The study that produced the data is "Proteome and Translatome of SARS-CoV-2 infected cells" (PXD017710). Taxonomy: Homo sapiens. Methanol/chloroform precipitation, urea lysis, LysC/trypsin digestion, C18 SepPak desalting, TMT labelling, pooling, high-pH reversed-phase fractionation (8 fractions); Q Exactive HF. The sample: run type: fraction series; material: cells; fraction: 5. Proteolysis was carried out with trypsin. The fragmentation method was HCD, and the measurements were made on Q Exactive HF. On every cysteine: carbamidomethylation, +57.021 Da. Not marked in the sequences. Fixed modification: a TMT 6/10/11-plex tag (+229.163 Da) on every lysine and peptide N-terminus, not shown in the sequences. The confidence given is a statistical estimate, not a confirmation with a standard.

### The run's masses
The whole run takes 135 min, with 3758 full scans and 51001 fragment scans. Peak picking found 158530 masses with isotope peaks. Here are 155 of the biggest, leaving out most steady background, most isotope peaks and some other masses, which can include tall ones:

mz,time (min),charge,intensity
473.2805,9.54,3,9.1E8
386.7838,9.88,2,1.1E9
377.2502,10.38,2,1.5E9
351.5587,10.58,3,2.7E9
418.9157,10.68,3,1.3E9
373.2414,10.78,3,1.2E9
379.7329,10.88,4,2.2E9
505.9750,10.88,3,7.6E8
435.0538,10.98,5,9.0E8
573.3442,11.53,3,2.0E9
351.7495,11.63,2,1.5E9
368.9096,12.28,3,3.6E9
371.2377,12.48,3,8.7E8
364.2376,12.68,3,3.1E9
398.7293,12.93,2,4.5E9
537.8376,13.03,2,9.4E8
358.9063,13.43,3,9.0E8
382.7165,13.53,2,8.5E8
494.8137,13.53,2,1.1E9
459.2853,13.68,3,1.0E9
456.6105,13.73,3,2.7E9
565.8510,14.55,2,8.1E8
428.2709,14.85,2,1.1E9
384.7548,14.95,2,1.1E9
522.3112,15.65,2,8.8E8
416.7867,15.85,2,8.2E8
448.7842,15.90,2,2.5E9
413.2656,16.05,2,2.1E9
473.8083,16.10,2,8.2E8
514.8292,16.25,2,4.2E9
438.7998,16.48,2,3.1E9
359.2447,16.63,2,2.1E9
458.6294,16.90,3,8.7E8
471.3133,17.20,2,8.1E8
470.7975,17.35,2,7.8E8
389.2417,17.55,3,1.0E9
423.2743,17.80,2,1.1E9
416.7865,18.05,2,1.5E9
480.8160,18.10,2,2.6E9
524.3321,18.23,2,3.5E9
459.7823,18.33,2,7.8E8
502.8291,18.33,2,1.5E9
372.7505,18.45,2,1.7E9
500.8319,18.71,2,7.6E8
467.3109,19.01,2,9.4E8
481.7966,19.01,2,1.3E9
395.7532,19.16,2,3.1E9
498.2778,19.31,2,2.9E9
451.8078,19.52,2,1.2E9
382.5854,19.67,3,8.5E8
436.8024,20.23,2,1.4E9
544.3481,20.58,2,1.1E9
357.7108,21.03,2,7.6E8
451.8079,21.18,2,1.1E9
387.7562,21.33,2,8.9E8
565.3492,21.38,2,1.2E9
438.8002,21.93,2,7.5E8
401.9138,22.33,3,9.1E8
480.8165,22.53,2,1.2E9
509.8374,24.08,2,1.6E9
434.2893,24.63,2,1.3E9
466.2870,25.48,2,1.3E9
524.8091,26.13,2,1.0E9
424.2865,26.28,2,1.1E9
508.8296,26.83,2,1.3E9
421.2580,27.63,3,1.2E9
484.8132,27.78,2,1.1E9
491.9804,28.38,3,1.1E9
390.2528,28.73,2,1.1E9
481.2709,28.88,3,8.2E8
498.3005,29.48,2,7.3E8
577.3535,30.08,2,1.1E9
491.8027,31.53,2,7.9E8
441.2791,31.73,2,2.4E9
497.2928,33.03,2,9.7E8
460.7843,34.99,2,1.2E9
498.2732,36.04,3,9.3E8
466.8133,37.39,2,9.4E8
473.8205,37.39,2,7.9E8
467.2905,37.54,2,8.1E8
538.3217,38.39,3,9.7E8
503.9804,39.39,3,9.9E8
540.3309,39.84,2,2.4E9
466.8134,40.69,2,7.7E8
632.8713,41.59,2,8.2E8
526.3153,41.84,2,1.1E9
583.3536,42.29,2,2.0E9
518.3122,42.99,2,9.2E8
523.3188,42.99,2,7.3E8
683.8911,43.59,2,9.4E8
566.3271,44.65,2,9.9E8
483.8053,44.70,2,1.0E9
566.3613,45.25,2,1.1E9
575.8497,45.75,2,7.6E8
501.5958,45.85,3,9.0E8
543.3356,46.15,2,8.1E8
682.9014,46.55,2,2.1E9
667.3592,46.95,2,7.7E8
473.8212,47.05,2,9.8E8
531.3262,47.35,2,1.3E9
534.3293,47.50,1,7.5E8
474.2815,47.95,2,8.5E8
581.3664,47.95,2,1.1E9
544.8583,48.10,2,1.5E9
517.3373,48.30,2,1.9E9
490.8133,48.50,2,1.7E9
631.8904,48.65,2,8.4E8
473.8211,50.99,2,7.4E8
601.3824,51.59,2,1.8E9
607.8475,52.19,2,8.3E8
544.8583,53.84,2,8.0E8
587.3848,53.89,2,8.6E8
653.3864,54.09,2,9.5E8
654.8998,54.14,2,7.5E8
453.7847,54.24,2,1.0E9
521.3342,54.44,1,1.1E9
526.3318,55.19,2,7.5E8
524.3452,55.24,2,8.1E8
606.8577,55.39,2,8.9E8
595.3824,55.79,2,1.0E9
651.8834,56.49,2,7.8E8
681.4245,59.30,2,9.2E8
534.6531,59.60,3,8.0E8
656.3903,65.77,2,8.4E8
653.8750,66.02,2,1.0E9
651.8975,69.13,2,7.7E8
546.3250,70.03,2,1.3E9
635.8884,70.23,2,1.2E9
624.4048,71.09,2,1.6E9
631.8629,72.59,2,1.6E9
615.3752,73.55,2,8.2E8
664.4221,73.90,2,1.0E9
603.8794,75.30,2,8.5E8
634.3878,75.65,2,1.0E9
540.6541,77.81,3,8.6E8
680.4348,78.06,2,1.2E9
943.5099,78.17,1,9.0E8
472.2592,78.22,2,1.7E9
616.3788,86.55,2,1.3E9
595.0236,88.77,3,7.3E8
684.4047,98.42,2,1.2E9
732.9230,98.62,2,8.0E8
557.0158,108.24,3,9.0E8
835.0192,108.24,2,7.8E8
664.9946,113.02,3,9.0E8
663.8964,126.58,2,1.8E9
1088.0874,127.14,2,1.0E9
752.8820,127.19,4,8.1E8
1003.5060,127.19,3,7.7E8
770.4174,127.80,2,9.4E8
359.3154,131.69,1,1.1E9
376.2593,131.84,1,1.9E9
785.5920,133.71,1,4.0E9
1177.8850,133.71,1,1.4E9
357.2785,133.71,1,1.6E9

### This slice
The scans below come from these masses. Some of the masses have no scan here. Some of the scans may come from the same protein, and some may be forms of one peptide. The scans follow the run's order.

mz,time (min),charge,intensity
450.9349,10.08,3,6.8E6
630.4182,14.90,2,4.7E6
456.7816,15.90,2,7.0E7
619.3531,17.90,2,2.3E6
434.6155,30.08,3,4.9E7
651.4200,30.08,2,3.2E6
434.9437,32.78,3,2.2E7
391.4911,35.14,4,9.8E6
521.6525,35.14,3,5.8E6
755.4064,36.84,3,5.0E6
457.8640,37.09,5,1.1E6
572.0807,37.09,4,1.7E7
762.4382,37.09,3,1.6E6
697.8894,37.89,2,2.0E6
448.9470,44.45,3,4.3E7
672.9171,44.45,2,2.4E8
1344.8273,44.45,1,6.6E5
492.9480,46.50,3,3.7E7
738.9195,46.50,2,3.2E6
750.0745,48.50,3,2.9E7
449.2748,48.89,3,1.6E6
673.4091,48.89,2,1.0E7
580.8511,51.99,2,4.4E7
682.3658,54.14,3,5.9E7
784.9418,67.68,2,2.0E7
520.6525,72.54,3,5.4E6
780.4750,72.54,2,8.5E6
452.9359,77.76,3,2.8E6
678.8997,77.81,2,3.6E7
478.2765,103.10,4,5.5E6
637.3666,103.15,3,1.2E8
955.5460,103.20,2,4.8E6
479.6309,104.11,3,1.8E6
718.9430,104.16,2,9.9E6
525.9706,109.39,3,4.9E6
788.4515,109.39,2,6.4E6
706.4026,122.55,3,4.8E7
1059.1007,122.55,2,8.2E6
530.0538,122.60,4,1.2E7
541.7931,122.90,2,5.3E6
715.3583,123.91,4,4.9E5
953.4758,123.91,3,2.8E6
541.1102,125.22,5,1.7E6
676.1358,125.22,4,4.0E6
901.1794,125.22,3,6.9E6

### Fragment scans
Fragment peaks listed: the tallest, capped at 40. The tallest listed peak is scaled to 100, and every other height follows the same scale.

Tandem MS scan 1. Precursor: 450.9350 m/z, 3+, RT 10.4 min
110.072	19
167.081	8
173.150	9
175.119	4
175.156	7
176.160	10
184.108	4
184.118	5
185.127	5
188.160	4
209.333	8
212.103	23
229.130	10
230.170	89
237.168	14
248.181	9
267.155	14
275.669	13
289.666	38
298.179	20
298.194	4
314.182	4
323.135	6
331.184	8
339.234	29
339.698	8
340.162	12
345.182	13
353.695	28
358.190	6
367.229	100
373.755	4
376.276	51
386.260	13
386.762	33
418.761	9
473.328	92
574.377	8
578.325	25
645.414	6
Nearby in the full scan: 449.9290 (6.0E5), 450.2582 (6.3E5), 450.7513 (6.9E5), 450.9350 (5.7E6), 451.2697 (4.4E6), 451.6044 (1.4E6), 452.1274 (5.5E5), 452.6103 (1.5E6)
Peptide candidates:
- HPNQATPK (99%)
From: Enhancer of mRNA-decapping protein 3 (EDC3, Q96F86)
Matched peaks:
110.072: immonium H
184.108: internal-PN-28
184.118: b1^2
212.103: internal-PN
230.170: tag ion
237.168: y2^2
289.666: b3^2
339.234: a1
340.162: internal-PNQ
345.182: b4-17^2
353.695: b4^2
367.229: b1
376.276: y1
473.328: y2
574.377: y3
578.325: b3
645.414: y4

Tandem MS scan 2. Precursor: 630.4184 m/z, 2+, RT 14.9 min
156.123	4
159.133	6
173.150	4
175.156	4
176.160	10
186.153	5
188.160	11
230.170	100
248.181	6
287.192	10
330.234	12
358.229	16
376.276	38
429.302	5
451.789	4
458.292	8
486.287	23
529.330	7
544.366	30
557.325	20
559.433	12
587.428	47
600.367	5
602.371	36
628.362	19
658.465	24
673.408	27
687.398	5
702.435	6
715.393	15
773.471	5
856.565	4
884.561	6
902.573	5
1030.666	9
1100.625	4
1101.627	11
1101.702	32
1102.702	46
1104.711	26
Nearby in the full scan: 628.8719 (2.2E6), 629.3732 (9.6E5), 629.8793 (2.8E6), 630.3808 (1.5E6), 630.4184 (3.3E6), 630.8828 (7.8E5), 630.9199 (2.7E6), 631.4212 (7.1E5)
Peptide candidates: no reliable match
A peptide near this m/z would explain some peaks: GAQAASPAK, 2+, precursor 629.88. Ions: b2 358.229, y1 376.276, b3 486.287, y3 544.366, b4 557.325, b5 628.362, y5 702.435, b6 715.393, y6 773.471

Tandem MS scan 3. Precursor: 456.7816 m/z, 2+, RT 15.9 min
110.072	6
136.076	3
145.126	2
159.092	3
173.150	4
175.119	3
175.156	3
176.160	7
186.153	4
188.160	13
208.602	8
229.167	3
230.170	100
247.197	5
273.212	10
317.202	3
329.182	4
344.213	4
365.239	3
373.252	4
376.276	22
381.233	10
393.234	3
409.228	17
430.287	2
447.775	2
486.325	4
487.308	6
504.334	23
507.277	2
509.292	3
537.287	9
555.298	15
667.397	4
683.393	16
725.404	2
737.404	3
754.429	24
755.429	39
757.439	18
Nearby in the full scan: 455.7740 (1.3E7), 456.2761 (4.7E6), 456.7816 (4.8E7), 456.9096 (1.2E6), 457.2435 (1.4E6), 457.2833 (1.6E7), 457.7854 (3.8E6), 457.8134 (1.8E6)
Peptide candidates: no reliable match

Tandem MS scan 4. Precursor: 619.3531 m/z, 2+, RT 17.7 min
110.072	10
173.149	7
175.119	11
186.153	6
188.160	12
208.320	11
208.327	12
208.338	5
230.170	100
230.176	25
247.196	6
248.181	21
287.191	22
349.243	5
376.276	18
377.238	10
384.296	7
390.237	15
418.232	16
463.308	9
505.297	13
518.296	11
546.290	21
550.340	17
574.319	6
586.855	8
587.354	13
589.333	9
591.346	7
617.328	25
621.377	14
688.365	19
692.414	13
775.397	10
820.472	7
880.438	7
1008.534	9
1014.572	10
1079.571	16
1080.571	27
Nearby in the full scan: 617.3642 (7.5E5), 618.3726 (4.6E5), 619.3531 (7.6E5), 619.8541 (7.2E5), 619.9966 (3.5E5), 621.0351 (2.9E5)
Peptide candidates:
- GMQAASSK (99%)
From: Splicing regulator SDE2 (SDE2, Q6IQ49)
Matched peaks:
230.170: tag ion
287.191: b1
376.276: y1
390.237: a2
418.232: b2
463.308: y2
518.296: a3
546.290: b3
550.340: y3
589.333: a4
617.328: b4
621.377: y4
688.365: b5
692.414: y5
775.397: b6
820.472: y6

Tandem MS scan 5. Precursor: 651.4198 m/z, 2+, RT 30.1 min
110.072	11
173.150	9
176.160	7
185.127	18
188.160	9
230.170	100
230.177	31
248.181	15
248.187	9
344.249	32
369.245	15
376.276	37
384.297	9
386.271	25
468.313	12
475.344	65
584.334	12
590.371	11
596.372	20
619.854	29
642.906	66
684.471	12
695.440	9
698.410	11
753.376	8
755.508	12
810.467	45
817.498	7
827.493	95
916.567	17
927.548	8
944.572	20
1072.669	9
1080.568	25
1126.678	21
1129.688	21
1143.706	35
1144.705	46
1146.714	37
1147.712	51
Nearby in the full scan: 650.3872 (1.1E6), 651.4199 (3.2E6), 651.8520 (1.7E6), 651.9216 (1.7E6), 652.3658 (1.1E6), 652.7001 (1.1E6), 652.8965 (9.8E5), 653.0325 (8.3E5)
Peptide candidates:
- RVQVDVK (99%)
From: Transcription intermediary factor 1-beta (TRIM28, Q13263)
Matched peaks:
230.170: tag ion
376.276: y1
386.271: b1
468.313: b2-17
475.344: y2
590.371: y3
596.372: b3-17
642.906: prec-17^2
695.440: b4-17
810.467: b5-17
817.498: y5
827.493: b5
916.567: y6

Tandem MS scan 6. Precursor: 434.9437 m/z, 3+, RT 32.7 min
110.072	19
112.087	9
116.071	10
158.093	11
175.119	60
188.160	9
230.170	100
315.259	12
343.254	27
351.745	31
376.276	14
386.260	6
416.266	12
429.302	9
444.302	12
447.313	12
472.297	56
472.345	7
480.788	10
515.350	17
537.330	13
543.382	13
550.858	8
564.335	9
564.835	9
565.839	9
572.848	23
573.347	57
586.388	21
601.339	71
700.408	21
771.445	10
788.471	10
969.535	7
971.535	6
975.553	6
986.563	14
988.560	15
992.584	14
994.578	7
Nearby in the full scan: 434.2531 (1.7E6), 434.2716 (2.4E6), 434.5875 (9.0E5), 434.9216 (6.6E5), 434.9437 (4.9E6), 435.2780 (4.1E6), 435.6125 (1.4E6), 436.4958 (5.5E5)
Peptide candidates:
- LEEVAKR (99%)
From: Cytochrome b5 type B (CYB5B, O43169)
Matched peaks:
112.087: immonium R-17
158.093: y1-17
175.119: y1
230.170: tag ion
315.259: a1
343.254: b1
351.745: y4^2
416.266: y5^2
429.302: internal-AK
444.302: a2
472.297: b2
480.788: y6^2
515.350: y2-17
573.347: a3
586.388: y3-17
601.339: b3
700.408: b4
771.445: b5

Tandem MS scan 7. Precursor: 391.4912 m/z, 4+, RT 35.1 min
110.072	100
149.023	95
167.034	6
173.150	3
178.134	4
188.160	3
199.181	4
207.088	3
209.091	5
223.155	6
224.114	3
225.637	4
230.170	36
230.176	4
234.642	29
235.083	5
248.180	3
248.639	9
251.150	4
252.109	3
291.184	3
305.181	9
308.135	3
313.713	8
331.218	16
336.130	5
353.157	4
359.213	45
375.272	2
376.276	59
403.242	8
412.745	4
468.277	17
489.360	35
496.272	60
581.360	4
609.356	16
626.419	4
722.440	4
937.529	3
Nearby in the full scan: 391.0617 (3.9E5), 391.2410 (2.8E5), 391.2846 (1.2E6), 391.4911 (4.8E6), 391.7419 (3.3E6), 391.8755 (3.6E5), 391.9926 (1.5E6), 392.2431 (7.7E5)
Peptide candidates:
- EHLLTNHLK (99%)
From: RNA-binding protein RO60 (RO60, P10155)
Matched peaks:
110.072: immonium H
223.155: internal-HL-28
224.114: internal-NH-28
230.170: tag ion
248.639: b2^2
251.150: internal-HL
252.109: internal-NH
305.181: b3^2
313.713: y3^2
331.218: a1
353.157: internal-TNH
359.213: b1
376.276: y1
403.242: b5-18^2
412.745: y5-17^2
468.277: a2
489.360: y2
496.272: b2
581.360: a3
609.356: b3
626.419: y3
722.440: b4
937.529: b6

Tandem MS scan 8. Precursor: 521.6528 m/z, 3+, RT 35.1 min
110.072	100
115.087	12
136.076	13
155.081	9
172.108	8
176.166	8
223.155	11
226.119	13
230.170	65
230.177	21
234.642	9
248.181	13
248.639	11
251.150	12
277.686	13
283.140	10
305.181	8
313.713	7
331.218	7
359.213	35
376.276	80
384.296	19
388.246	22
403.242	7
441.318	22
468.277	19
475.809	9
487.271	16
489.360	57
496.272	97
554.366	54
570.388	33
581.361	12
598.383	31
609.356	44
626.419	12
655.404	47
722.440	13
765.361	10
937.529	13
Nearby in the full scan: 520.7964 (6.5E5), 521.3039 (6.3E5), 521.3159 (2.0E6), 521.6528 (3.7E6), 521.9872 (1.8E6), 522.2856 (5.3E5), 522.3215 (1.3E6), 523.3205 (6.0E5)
The same neutral mass as scan 7, in a different charge state and at about the same time. The peaks in common include that scan's b3, b3^2, b4, b6, y1, y2, y3 and y3^2.
Peptide candidates:
- EHLLTNHLK (99%)
From: RNA-binding protein RO60 (RO60, P10155)
Matched peaks:
110.072: immonium H
223.155: internal-HL-28
230.170: tag ion
248.639: b2^2
251.150: internal-HL
305.181: b3^2
313.713: y3^2
331.218: a1
359.213: b1
376.276: y1
403.242: b5-18^2
468.277: a2
489.360: y2
496.272: b2
581.361: a3
609.356: b3
626.419: y3
722.440: b4
937.529: b6

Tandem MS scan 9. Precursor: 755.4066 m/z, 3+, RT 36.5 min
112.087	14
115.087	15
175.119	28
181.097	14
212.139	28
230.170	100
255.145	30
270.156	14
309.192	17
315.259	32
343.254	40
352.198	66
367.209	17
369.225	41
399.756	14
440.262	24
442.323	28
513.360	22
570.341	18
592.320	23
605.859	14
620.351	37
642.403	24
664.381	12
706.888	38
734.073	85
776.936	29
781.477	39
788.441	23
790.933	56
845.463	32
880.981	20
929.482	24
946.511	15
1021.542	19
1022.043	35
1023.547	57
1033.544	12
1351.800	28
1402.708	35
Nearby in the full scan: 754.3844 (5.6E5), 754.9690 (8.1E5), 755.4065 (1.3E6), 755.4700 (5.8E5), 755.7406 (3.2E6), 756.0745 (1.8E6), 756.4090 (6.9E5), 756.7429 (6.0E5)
Peptide candidates:
- IVAERPGTNSTGPAPM[Oxidation]APPR (99%)
From: Transcription intermediary factor 1-beta (TRIM28, Q13263)
Matched peaks:
112.087: immonium R-17
175.119: y1
230.170: tag ion
255.145: y2-17
315.259: a1
343.254: b1
352.198: y3-17
369.225: y3
399.756: b5^2
440.262: y4
442.323: b2
513.360: b3
620.351: y6-64
642.403: b4
706.888: b12^2
734.073: prec-64^3
781.477: b5-17
788.441: y8-64
790.933: b14^2
845.463: y9-64
946.511: y10-64
1033.544: y11-64
1402.708: y15-64

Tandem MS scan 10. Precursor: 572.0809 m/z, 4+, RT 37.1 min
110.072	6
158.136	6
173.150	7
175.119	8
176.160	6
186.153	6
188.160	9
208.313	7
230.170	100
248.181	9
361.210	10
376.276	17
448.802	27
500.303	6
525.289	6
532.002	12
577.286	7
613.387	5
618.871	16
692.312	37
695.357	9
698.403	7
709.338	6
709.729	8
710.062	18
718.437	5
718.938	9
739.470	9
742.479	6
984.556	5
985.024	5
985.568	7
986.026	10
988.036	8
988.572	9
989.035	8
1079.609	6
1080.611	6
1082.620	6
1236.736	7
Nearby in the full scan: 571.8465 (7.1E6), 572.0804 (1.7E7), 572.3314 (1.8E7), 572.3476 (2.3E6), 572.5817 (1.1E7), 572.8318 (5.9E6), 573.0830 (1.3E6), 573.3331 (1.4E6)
Peptide candidates:
- MSEDKPQDYKK (99%)
From: Catenin beta-1 (CTNNB1, P35222)
Matched peaks:
230.170: tag ion
361.210: b1
376.276: y1
448.802: y3^2
525.289: b5^2
532.002: y7^3
577.286: b3
618.871: y6^2
692.312: b4
695.357: b8^2
698.403: internal-DKPQ
1236.736: y6

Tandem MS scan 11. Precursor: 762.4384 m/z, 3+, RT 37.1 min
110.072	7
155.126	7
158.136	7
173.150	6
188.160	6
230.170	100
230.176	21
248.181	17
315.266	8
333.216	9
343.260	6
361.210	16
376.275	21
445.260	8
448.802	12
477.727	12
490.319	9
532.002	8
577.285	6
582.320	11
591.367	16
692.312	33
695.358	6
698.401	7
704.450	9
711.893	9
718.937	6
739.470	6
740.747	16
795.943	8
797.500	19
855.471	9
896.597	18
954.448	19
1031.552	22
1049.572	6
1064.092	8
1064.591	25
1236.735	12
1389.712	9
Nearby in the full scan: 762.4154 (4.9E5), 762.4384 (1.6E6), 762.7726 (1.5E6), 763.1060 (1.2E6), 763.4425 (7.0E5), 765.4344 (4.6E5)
Same neutral mass as scan 10, at another charge and at about the same time. Recurring here: scan 10's b1, b3, b4, b8^2, y1, y3^2 and y6.
Peptide candidates:
- MSEDKPQDYKK (99%)
From: Catenin beta-1 (CTNNB1, P35222)
Matched peaks:
230.170: tag ion
333.216: a1
361.210: b1
376.275: y1
448.802: y3^2
577.285: b3
692.312: b4
695.358: b8^2
698.401: internal-DKPQ
797.500: y7^2
896.597: y3
1031.552: b5-18
1049.572: b5
1236.735: y6
1389.712: b8

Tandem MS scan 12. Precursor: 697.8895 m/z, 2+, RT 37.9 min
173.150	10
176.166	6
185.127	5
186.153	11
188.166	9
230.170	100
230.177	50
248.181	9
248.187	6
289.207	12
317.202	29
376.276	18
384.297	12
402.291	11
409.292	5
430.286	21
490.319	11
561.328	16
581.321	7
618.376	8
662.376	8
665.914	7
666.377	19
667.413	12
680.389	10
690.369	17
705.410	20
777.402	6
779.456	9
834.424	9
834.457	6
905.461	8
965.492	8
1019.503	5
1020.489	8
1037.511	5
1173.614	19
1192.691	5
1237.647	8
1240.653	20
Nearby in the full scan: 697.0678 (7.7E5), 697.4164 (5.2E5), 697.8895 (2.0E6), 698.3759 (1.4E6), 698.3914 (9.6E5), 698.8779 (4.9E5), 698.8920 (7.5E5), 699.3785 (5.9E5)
Peptide candidates:
- SLMESGANK (99%)
From: EH domain-binding protein 1-like protein 1 (EHBP1L1, Q8N3D4)
Matched peaks:
230.170: tag ion
289.207: a1
317.202: b1
376.276: y1
402.291: a2
430.286: b2
490.319: y2
561.328: b3
618.376: y4
662.376: a4
690.369: b4
705.410: y5
777.402: b5
834.424: b6
834.457: y6
905.461: b7
965.492: y7
1019.503: b8

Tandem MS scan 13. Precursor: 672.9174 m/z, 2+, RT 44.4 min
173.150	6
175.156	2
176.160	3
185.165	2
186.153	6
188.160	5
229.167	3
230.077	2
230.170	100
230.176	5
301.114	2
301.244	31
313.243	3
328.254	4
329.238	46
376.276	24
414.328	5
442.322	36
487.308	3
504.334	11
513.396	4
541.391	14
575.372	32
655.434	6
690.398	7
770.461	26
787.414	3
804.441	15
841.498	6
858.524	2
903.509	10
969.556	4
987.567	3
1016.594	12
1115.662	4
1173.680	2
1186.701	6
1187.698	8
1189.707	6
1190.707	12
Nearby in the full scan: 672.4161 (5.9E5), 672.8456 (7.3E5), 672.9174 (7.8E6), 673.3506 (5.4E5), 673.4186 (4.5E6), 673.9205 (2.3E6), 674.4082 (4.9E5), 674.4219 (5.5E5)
Peptide candidates:
- VLVNDAQK (99%)
From: Transcription intermediary factor 1-beta (TRIM28, Q13263)
Matched peaks:
230.077: internal-ND
230.170: tag ion
301.114: internal-NDA
301.244: a1
329.238: b1
376.276: y1
414.328: a2
442.322: b2
487.308: y2-17
504.334: y2
513.396: a3
541.391: b3
575.372: y3
655.434: b4
690.398: y4
770.461: b5
787.414: y5-17
804.441: y5
841.498: b6
903.509: y6
969.556: b7
1016.594: y7

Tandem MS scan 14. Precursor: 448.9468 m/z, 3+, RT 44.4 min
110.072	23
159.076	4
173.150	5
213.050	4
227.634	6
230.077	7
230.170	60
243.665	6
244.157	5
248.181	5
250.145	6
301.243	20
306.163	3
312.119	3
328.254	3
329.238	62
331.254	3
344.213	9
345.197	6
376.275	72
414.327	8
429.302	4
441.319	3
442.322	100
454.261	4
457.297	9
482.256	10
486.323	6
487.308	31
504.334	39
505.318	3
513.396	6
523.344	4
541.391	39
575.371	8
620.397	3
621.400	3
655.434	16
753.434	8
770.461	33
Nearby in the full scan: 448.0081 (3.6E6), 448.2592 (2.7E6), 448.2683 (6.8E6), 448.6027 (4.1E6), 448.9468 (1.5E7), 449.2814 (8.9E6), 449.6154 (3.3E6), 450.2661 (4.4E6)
Same neutral mass as scan 13, in a different charge state and at about the same time. Recurring here: scan 13's b1, b2, b3, b4, b5, y1, y2 and y3.
Peptide candidates:
- VLVNDAQK (99%)
From: Transcription intermediary factor 1-beta (TRIM28, Q13263)
Matched peaks:
230.077: internal-ND
230.170: tag ion
244.157: y2-17^2
301.243: a1
329.238: b1
376.275: y1
414.327: a2
442.322: b2
486.323: y2-18
487.308: y2-17
504.334: y2
513.396: a3
541.391: b3
575.371: y3
655.434: b4
753.434: b5-17
770.461: b5

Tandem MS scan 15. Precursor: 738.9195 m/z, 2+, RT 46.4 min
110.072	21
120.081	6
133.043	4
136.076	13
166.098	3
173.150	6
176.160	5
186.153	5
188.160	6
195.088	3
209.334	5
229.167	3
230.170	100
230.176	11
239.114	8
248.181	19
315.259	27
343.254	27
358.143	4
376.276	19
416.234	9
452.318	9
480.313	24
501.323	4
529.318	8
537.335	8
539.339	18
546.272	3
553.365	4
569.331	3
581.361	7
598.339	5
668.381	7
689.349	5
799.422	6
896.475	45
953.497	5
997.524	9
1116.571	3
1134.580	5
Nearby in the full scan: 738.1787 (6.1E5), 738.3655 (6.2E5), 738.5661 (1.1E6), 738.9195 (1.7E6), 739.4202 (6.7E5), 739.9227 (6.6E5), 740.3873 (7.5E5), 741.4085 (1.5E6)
Peptide candidates:
- IHTPMEYK (99%)
From: Isocitrate dehydrogenase [NAD] subunit beta, mitochondrial (IDH3B, O43837)
Matched peaks:
110.072: immonium H
136.076: immonium Y
230.170: tag ion
239.114: internal-HT
315.259: a1
343.254: b1
358.143: internal-PME
376.276: y1
452.318: a2
480.313: b2
539.339: y2
553.365: a3
581.361: b3
668.381: y3
799.422: y4
896.475: y5
997.524: y6
1116.571: y7-18
1134.580: y7

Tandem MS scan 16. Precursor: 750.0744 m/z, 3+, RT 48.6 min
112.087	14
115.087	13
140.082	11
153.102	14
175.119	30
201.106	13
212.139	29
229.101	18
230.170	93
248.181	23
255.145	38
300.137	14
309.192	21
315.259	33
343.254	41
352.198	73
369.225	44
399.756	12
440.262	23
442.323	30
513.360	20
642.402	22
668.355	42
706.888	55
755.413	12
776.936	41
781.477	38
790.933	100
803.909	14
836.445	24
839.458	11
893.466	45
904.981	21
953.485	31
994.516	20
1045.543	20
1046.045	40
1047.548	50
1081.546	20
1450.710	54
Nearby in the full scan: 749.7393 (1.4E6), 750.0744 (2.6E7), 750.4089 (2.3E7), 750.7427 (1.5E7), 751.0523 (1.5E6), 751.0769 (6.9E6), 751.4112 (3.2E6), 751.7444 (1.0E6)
Compared with scan 9, this peptide measures about 16.00 Da lighter. Shared peaks include that scan's b3, b4, b5^2, b12^2, b14^2, y1, y3 and y4.
Peptide candidates:
- IVAERPGTNSTGPAPMAPPR (99%)
From: Transcription intermediary factor 1-beta (TRIM28, Q13263)
Matched peaks:
112.087: immonium R-17
175.119: y1
201.106: internal-PM-28
229.101: internal-PM
230.170: tag ion
255.145: y2-17
300.137: internal-APM
315.259: a1
343.254: b1
352.198: y3-17
369.225: y3
399.756: b5^2
440.262: y4
442.323: b2
513.360: b3
642.402: b4
668.355: y6
706.888: b12^2
755.413: b13^2
781.477: b5-17
790.933: b14^2
803.909: y16^2
836.445: y8
839.458: b15^2
893.466: y9
904.981: b16^2
953.485: y19^2
994.516: y10
1081.546: y11
1450.710: y15

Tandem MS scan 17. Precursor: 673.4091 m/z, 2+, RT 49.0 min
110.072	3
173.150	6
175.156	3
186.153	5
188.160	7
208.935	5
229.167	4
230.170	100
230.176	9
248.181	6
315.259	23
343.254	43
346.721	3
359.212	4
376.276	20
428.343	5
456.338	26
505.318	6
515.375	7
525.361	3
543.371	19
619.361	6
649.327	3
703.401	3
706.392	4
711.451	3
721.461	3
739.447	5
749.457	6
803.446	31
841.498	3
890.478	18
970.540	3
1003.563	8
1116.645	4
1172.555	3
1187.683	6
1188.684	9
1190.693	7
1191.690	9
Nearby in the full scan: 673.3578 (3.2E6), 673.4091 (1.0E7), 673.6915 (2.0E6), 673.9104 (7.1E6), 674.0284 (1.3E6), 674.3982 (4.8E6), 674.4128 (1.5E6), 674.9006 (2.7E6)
Peptide candidates:
- LLSPSNEK (99%)
From: Ubiquitin carboxyl-terminal hydrolase 10 (USP10, Q14694)
Matched peaks:
230.170: tag ion
315.259: a1
343.254: b1
376.276: y1
428.343: a2
456.338: b2
505.318: y2
515.375: a3
525.361: b3-18
543.371: b3
619.361: y3
706.392: y4
803.446: y5
841.498: b6
890.478: y6
970.540: b7
1003.563: y7

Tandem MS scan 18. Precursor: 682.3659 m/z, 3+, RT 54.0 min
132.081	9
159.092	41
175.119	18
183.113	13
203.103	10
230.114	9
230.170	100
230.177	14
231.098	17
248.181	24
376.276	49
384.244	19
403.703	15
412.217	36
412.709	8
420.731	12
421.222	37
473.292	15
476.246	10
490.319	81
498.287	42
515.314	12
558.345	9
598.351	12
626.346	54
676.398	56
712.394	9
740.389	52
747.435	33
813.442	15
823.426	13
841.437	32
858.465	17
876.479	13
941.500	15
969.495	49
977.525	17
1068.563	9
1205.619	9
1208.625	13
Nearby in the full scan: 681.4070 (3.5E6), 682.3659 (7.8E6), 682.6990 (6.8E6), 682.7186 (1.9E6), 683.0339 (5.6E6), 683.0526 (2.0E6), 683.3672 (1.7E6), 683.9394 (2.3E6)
Peptide candidates: unassigned

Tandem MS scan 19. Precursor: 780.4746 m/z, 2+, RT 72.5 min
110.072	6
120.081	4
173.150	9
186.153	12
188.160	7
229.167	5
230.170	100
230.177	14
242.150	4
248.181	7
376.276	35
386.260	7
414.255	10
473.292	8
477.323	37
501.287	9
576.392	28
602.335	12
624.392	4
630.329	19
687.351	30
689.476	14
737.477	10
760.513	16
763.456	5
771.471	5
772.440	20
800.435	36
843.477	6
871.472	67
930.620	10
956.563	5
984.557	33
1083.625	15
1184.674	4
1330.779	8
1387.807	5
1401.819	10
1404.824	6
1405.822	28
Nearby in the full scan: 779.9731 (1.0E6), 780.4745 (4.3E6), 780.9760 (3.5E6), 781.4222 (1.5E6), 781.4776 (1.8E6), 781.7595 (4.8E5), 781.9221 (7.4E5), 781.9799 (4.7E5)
Peptide candidates:
- PSSEGLAIVTK (99%)
From: RNA-binding protein RO60 (RO60, P10155)
Matched peaks:
230.170: tag ion
242.150: internal-GLA
376.276: y1
386.260: a2
414.255: b2
473.292: a3
477.323: y2
501.287: b3
576.392: y3
602.335: a4
630.329: b4
687.351: b5
689.476: y4
760.513: y5
771.471: prec-18^2
772.440: a6
800.435: b6
843.477: a7
871.472: b7
930.620: y7
956.563: a8
984.557: b8
1083.625: b9
1184.674: b10

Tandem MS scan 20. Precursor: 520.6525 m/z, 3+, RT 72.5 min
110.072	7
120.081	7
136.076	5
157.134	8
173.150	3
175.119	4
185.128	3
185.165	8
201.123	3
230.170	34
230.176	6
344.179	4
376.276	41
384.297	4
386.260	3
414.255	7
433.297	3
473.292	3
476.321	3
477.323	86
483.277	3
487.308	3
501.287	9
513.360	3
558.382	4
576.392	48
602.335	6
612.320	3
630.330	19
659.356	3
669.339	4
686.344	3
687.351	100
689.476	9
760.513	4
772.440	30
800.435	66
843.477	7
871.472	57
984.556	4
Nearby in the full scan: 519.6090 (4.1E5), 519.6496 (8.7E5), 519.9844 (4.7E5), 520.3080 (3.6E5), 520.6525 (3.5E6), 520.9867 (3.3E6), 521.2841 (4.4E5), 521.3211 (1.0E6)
Same neutral mass as scan 19, at another charge and at about the same time. Shared peaks include that scan's b6, b7, b8, y1, y2, y3, y4 and y5.
Peptide candidates:
- PSSEGLAIVTK (99%)
From: RNA-binding protein RO60 (RO60, P10155)
Matched peaks:
157.134: internal-LA-28
185.128: internal-LA
201.123: internal-VT
230.170: tag ion
376.276: y1
386.260: a2
414.255: b2
473.292: a3
477.323: y2
483.277: b3-18
501.287: b3
558.382: y3-18
576.392: y3
602.335: a4
612.320: b4-18
630.330: b4
659.356: a5
669.339: b5-18
687.351: b5
689.476: y4
760.513: y5
772.440: a6
800.435: b6
843.477: a7
871.472: b7
984.556: b8

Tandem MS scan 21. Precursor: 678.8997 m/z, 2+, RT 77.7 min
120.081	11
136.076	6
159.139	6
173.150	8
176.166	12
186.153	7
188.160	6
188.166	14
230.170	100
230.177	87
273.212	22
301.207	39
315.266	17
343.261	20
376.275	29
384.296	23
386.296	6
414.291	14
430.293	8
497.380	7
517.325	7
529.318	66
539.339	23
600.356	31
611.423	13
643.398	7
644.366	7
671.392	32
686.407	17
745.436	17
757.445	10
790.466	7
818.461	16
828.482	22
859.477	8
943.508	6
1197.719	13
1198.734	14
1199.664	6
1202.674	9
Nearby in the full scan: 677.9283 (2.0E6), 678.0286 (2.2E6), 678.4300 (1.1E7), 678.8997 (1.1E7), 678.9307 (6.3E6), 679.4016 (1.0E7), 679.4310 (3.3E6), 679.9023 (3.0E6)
Peptide candidates:
- ALDAAFYK (99%)
From: RNA-binding protein RO60 (RO60, P10155)
Matched peaks:
120.081: immonium F
136.076: immonium Y
230.170: tag ion
273.212: a1
301.207: b1
376.275: y1
386.296: a2
414.291: b2
529.318: b3
539.339: y2
600.356: b4
643.398: a5
671.392: b5
686.407: y3
757.445: y4
790.466: a6
818.461: b6
828.482: y5
943.508: y6

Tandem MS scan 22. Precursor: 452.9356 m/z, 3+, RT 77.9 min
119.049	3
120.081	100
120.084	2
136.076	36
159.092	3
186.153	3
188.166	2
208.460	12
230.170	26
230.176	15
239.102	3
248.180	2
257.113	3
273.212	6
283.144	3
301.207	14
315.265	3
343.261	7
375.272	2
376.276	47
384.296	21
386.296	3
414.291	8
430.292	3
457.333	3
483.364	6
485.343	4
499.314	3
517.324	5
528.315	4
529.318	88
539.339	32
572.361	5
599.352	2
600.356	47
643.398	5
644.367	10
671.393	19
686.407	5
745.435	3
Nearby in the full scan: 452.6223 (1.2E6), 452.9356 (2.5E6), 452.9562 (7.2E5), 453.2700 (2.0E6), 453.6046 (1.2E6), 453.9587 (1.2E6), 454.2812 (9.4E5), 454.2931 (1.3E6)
Same neutral mass as scan 21, in a different charge state and at about the same time. Shared peaks include that scan's b1, b2, b3, b4, b5, y1, y2 and y3.
Peptide candidates:
- ALDAAFYK (99%)
From: RNA-binding protein RO60 (RO60, P10155)
Matched peaks:
120.081: immonium F
136.076: immonium Y
230.170: tag ion
273.212: a1
301.207: b1
376.276: y1
386.296: a2
414.291: b2
529.318: b3
539.339: y2
572.361: a4
600.356: b4
643.398: a5
671.393: b5
686.407: y3

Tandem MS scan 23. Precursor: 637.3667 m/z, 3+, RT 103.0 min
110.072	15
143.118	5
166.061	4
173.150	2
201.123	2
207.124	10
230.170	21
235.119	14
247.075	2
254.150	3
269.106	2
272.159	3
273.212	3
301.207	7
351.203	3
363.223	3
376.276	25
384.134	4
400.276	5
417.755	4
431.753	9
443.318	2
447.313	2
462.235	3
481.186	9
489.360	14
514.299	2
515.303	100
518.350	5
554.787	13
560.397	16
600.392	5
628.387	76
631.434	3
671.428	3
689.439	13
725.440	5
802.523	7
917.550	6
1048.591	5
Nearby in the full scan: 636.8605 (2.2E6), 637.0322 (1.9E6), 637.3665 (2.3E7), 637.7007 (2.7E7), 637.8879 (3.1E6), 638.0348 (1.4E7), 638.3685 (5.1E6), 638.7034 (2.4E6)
Peptide candidates:
- AVDIPHMDIEALK (99%)
From: Large ribosomal subunit protein uL1 (RPL10A, P62906)
Matched peaks:
110.072: immonium H
207.124: internal-PH-28
230.170: tag ion
235.119: internal-PH
247.075: internal-MD
269.106: internal-HM
273.212: a1
301.207: b1
376.276: y1
384.134: internal-HMD
400.276: b2
431.753: b6^2
481.186: internal-PHMD
489.360: y2
515.303: b3
554.787: b8^2
560.397: y3
600.392: a4
628.387: b4
671.428: y4-18
689.439: y4
725.440: b5
802.523: y5
917.550: y6
1048.591: y7

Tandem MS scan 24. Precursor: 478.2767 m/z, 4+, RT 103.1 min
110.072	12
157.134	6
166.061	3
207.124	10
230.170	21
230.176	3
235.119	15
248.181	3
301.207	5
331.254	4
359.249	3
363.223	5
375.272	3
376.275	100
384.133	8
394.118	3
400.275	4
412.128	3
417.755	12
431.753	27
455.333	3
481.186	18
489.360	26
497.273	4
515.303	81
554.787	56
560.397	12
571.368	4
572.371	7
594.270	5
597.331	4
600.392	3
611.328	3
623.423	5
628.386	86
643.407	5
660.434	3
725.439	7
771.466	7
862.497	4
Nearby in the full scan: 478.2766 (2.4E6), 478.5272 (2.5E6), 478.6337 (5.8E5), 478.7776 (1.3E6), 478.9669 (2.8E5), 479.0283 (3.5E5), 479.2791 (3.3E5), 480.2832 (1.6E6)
Same neutral mass as scan 23, at another charge and at about the same time. Shared peaks include scan 23's b3, b4, b5, b6^2, b8^2, y1, y2 and y3.
Peptide candidates:
- AVDIPHMDIEALK (99%)
From: Large ribosomal subunit protein uL1 (RPL10A, P62906)
Matched peaks:
110.072: immonium H
207.124: internal-PH-28
230.170: tag ion
235.119: internal-PH
301.207: b1
359.249: y1-17
376.275: y1
384.133: internal-HMD
400.275: b2
431.753: b6^2
481.186: internal-PHMD
489.360: y2
497.273: b7^2
515.303: b3
554.787: b8^2
560.397: y3
594.270: internal-PHMDI
600.392: a4
611.328: b9^2
628.386: b4
725.439: b5
862.497: b6

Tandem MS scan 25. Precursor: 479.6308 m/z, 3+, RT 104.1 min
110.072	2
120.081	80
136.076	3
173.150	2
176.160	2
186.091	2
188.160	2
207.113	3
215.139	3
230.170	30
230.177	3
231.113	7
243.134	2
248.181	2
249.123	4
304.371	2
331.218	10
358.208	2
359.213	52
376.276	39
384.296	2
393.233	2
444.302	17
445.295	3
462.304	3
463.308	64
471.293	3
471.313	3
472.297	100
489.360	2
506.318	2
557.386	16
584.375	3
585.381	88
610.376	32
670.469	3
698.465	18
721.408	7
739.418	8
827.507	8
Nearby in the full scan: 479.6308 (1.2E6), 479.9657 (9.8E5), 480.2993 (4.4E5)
Peptide candidates:
- ELIIEFSK (99%)
From: Epidermal growth factor receptor (EGFR, P00533)
Matched peaks:
120.081: immonium F
215.139: internal-IE-28
230.170: tag ion
243.134: internal-IE
331.218: a1
359.213: b1
376.276: y1
444.302: a2
445.295: y2-18
463.308: y2
472.297: b2
557.386: a3
585.381: b3
610.376: y3
670.469: a4
698.465: b4
721.408: y4-18
739.418: y4
827.507: b5

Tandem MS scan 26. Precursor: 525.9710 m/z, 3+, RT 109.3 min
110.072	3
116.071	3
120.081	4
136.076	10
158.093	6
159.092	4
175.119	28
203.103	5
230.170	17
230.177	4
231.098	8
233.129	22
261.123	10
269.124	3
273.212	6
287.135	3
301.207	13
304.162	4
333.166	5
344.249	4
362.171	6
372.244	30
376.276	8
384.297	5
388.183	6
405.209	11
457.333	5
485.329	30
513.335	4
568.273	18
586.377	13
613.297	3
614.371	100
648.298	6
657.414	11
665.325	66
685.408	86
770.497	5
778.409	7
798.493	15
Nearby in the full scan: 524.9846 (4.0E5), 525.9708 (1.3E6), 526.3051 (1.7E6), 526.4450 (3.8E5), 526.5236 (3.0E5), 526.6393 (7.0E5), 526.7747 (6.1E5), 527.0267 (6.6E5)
Peptide candidates:
- AALEALLPYTER (99%)
From: Transducin beta-like protein 3 (TBL3, Q12788)
Matched peaks:
136.076: immonium Y
158.093: y1-17
175.119: y1
203.103: internal-TE-28
230.170: tag ion
231.098: internal-TE
233.129: internal-PY-28
261.123: internal-PY
273.212: a1
287.135: y2-17
301.207: b1
304.162: y2
333.166: y5^2
344.249: a2
362.171: internal-PYT
372.244: b2
388.183: y3-17
405.209: y3
457.333: a3
485.329: b3
568.273: y4
586.377: a4
614.371: b4
648.298: y5-17
657.414: a5
665.325: y5
685.408: b5
770.497: a6
778.409: y6
798.493: b6

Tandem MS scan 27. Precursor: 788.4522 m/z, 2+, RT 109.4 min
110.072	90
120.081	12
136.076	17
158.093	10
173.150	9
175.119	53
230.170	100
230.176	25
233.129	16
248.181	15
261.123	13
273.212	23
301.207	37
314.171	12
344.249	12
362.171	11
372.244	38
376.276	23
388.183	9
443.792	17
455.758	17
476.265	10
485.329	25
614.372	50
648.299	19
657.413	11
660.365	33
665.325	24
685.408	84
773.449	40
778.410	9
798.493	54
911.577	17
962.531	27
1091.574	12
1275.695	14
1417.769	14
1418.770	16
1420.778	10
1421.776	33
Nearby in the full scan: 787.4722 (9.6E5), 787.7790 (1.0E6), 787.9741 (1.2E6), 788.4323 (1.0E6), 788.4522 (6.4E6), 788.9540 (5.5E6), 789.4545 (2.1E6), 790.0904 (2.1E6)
Same neutral mass as scan 26, at another charge and at about the same time. Recurring here: scan 26's b2, b3, b4, b5, b6, y1, y5 and y6.
Peptide candidates:
- AALEALLPYTER (99%)
From: Transducin beta-like protein 3 (TBL3, Q12788)
Matched peaks:
136.076: immonium Y
158.093: y1-17
175.119: y1
230.170: tag ion
233.129: internal-PY-28
261.123: internal-PY
273.212: a1
301.207: b1
314.171: internal-ALE
344.249: a2
362.171: internal-PYT
372.244: b2
388.183: y3-17
485.329: b3
614.372: b4
648.299: y5-17
657.413: a5
665.325: y5
685.408: b5
778.410: y6
798.493: b6
911.577: b7
962.531: y8
1091.574: y9
1275.695: y11

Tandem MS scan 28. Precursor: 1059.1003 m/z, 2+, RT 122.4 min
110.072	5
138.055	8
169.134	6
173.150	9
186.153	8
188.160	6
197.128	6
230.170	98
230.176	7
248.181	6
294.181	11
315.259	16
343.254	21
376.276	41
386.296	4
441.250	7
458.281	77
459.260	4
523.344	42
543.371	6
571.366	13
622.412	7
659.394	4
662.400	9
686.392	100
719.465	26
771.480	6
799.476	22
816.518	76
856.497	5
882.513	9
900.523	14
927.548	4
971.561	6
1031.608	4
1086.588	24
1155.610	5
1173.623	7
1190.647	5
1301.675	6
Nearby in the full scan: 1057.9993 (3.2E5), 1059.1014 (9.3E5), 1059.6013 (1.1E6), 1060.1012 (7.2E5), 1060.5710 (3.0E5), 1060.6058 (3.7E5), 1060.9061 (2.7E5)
Peptide candidates:
- LDLDLTADSQPPVFK (99%)
From: Transcription intermediary factor 1-beta (TRIM28, Q13263)
Matched peaks:
169.134: internal-PV-28
197.128: internal-PV
230.170: tag ion
294.181: internal-PPV
315.259: a1
343.254: b1
376.276: y1
441.250: internal-PPVF
458.281: b2
523.344: y2
543.371: a3
571.366: b3
622.412: y3
686.392: b4
719.465: y4
771.480: a5
799.476: b5
816.518: y5
882.513: b6-18
900.523: b6
927.548: y6-17
971.561: b7
1031.608: y7
1086.588: b8
1155.610: b9-18
1173.623: b9
1301.675: b10

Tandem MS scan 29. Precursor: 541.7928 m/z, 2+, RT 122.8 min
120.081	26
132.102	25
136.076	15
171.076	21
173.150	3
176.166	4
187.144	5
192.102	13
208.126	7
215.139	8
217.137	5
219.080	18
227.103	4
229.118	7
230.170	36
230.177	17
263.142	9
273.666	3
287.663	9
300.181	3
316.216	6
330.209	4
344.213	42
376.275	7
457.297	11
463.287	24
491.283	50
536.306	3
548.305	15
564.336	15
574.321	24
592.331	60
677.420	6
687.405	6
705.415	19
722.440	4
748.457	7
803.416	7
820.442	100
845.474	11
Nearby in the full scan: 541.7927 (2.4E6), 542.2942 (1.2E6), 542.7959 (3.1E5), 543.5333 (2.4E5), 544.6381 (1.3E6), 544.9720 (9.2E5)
Peptide candidates:
- NFTLDMI (99%)
From: RNA-binding protein RO60 (RO60, P10155)
Matched peaks:
120.081: immonium F
132.102: y1
187.144: internal-TL-28
215.139: internal-TL
229.118: internal-LD
230.170: tag ion
263.142: y2
316.216: a1
344.213: b1
463.287: a2
491.283: b2
564.336: a3
574.321: b3-18
592.331: b3
677.420: a4
687.405: b4-18
705.415: b4
803.416: b5-17
820.442: b5

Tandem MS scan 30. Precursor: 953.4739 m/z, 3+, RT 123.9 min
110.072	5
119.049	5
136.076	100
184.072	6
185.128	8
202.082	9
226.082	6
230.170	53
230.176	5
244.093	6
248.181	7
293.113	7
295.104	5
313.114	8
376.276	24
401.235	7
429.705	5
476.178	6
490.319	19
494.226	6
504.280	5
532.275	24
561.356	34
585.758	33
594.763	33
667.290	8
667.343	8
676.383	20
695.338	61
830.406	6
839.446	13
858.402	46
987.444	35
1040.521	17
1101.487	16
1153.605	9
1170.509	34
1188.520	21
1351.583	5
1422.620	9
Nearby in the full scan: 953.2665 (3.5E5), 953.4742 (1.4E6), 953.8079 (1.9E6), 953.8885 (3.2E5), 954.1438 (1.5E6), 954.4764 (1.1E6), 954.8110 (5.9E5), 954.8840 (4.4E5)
Peptide candidates:
- GNMYYENSYALAVLSNYDANK (99%)
From: Epidermal growth factor receptor (EGFR, P00533)
Matched peaks:
136.076: immonium Y
184.072: internal-NS-18
185.128: internal-AL
202.082: internal-NS
226.082: internal-EN-18
230.170: tag ion
244.093: internal-EN
293.113: internal-YE
376.276: y1
401.235: b2
490.319: y2
504.280: a3
532.275: b3
561.356: y3
667.343: a4
676.383: y4
695.338: b4
830.406: a5
839.446: y5
858.402: b5
987.444: b6
1040.521: y7
1101.487: b7
1153.605: y8
1170.509: b8-18
1188.520: b8
1351.583: b9
1422.620: b10

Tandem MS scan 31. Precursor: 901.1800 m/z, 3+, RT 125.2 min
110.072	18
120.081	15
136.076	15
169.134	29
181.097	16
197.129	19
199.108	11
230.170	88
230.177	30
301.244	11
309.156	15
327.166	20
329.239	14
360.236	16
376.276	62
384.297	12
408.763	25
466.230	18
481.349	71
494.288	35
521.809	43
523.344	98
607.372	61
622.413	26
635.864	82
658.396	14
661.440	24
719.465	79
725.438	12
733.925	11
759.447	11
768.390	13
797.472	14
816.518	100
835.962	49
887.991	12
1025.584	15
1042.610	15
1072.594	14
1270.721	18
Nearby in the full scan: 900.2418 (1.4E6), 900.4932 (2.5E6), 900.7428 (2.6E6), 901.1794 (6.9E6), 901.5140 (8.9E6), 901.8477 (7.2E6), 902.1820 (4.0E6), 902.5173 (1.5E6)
Relative to scan 28, the neutral mass is about 584.33 Da heavier. Shared peaks include scan 28's y1, y2, y3, y4 and y5. Shifted by that mass: scan 28's b2 to 1042.610 (b7 here), b4 to 1270.721 (b9 here).
Peptide candidates:
- VSLERLDLDLTADSQPPVFK (99%)
From: Transcription intermediary factor 1-beta (TRIM28, Q13263)
Matched peaks:
120.081: immonium F
169.134: internal-PV-28
197.129: internal-PV
230.170: tag ion
301.244: a1
329.239: b1
360.236: y4^2
376.276: y1
408.763: y5^2
521.809: b7^2
523.344: y2
622.413: y3
635.864: b9^2
658.396: b4
719.465: y4
733.925: b11-18^2
797.472: b5-17
816.518: y5
835.962: b13^2
1025.584: b7-17
1042.610: b7
1270.721: b9

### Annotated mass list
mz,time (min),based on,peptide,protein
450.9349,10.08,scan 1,HPNQATPK,EDC3
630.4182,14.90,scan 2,unknown,-
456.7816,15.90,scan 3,unknown,-
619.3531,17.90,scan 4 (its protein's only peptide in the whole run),GMQAASSK,SDE2 (rests on one peptide)
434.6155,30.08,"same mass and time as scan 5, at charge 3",RVQVDVK,TRIM28
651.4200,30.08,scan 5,RVQVDVK,TRIM28
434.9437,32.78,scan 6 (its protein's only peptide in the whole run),LEEVAKR,CYB5B (rests on one peptide)
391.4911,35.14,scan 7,EHLLTNHLK,RO60
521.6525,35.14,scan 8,EHLLTNHLK,RO60
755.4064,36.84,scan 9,IVAERPGTNSTGPAPM[Oxidation]APPR,TRIM28
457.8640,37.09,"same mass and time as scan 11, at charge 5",MSEDKPQDYKK,CTNNB1
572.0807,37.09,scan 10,MSEDKPQDYKK,CTNNB1
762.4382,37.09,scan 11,MSEDKPQDYKK,CTNNB1
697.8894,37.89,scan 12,SLMESGANK,EHBP1L1
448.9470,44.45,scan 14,VLVNDAQK,TRIM28
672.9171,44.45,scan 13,VLVNDAQK,TRIM28
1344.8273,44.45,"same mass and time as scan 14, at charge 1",VLVNDAQK,TRIM28
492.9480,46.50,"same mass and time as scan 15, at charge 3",IHTPMEYK,IDH3B
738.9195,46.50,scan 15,IHTPMEYK,IDH3B
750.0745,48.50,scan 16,IVAERPGTNSTGPAPMAPPR,TRIM28
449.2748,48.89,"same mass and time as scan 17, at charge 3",LLSPSNEK,USP10
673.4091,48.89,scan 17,LLSPSNEK,USP10
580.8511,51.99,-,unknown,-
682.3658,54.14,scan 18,unknown,-
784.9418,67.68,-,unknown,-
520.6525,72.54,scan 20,PSSEGLAIVTK,RO60
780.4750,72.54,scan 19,PSSEGLAIVTK,RO60
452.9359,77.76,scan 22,ALDAAFYK,RO60
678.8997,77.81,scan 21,ALDAAFYK,RO60
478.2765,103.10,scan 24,AVDIPHMDIEALK,RPL10A
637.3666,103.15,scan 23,AVDIPHMDIEALK,RPL10A
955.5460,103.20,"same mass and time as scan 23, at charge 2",AVDIPHMDIEALK,RPL10A
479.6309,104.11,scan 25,ELIIEFSK,EGFR
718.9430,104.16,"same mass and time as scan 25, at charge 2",ELIIEFSK,EGFR
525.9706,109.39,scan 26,AALEALLPYTER,TBL3
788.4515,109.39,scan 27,AALEALLPYTER,TBL3
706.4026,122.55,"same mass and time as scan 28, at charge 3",LDLDLTADSQPPVFK,TRIM28
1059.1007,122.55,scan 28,LDLDLTADSQPPVFK,TRIM28
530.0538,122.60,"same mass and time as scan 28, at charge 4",LDLDLTADSQPPVFK,TRIM28
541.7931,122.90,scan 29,NFTLDMI,RO60
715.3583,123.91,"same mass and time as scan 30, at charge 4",GNMYYENSYALAVLSNYDANK,EGFR
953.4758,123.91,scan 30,GNMYYENSYALAVLSNYDANK,EGFR
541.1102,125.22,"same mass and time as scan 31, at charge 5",VSLERLDLDLTADSQPPVFK,TRIM28
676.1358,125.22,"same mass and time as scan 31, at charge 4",VSLERLDLDLTADSQPPVFK,TRIM28
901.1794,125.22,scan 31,VSLERLDLDLTADSQPPVFK,TRIM28

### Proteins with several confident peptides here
- Scans 5, 9, 13, 14, 16, 28 and 31: 5 peptides of Transcription intermediary factor 1-beta (TRIM28, Q13263). These scans cover residues 290-296, 312-319, 408-427 and 488-507 of its 835 residues.
- Scans 7, 8, 19, 20, 21, 22 and 29: 4 peptides of RNA-binding protein RO60 (RO60, P10155). These scans cover residues 190-200, 256-264, 352-359 and 532-538 of its 538 residues.
- Scans 25 and 30: 2 peptides of Epidermal growth factor receptor (EGFR, P00533). These scans cover residues 109-129 and 963-970 of its 1210 residues.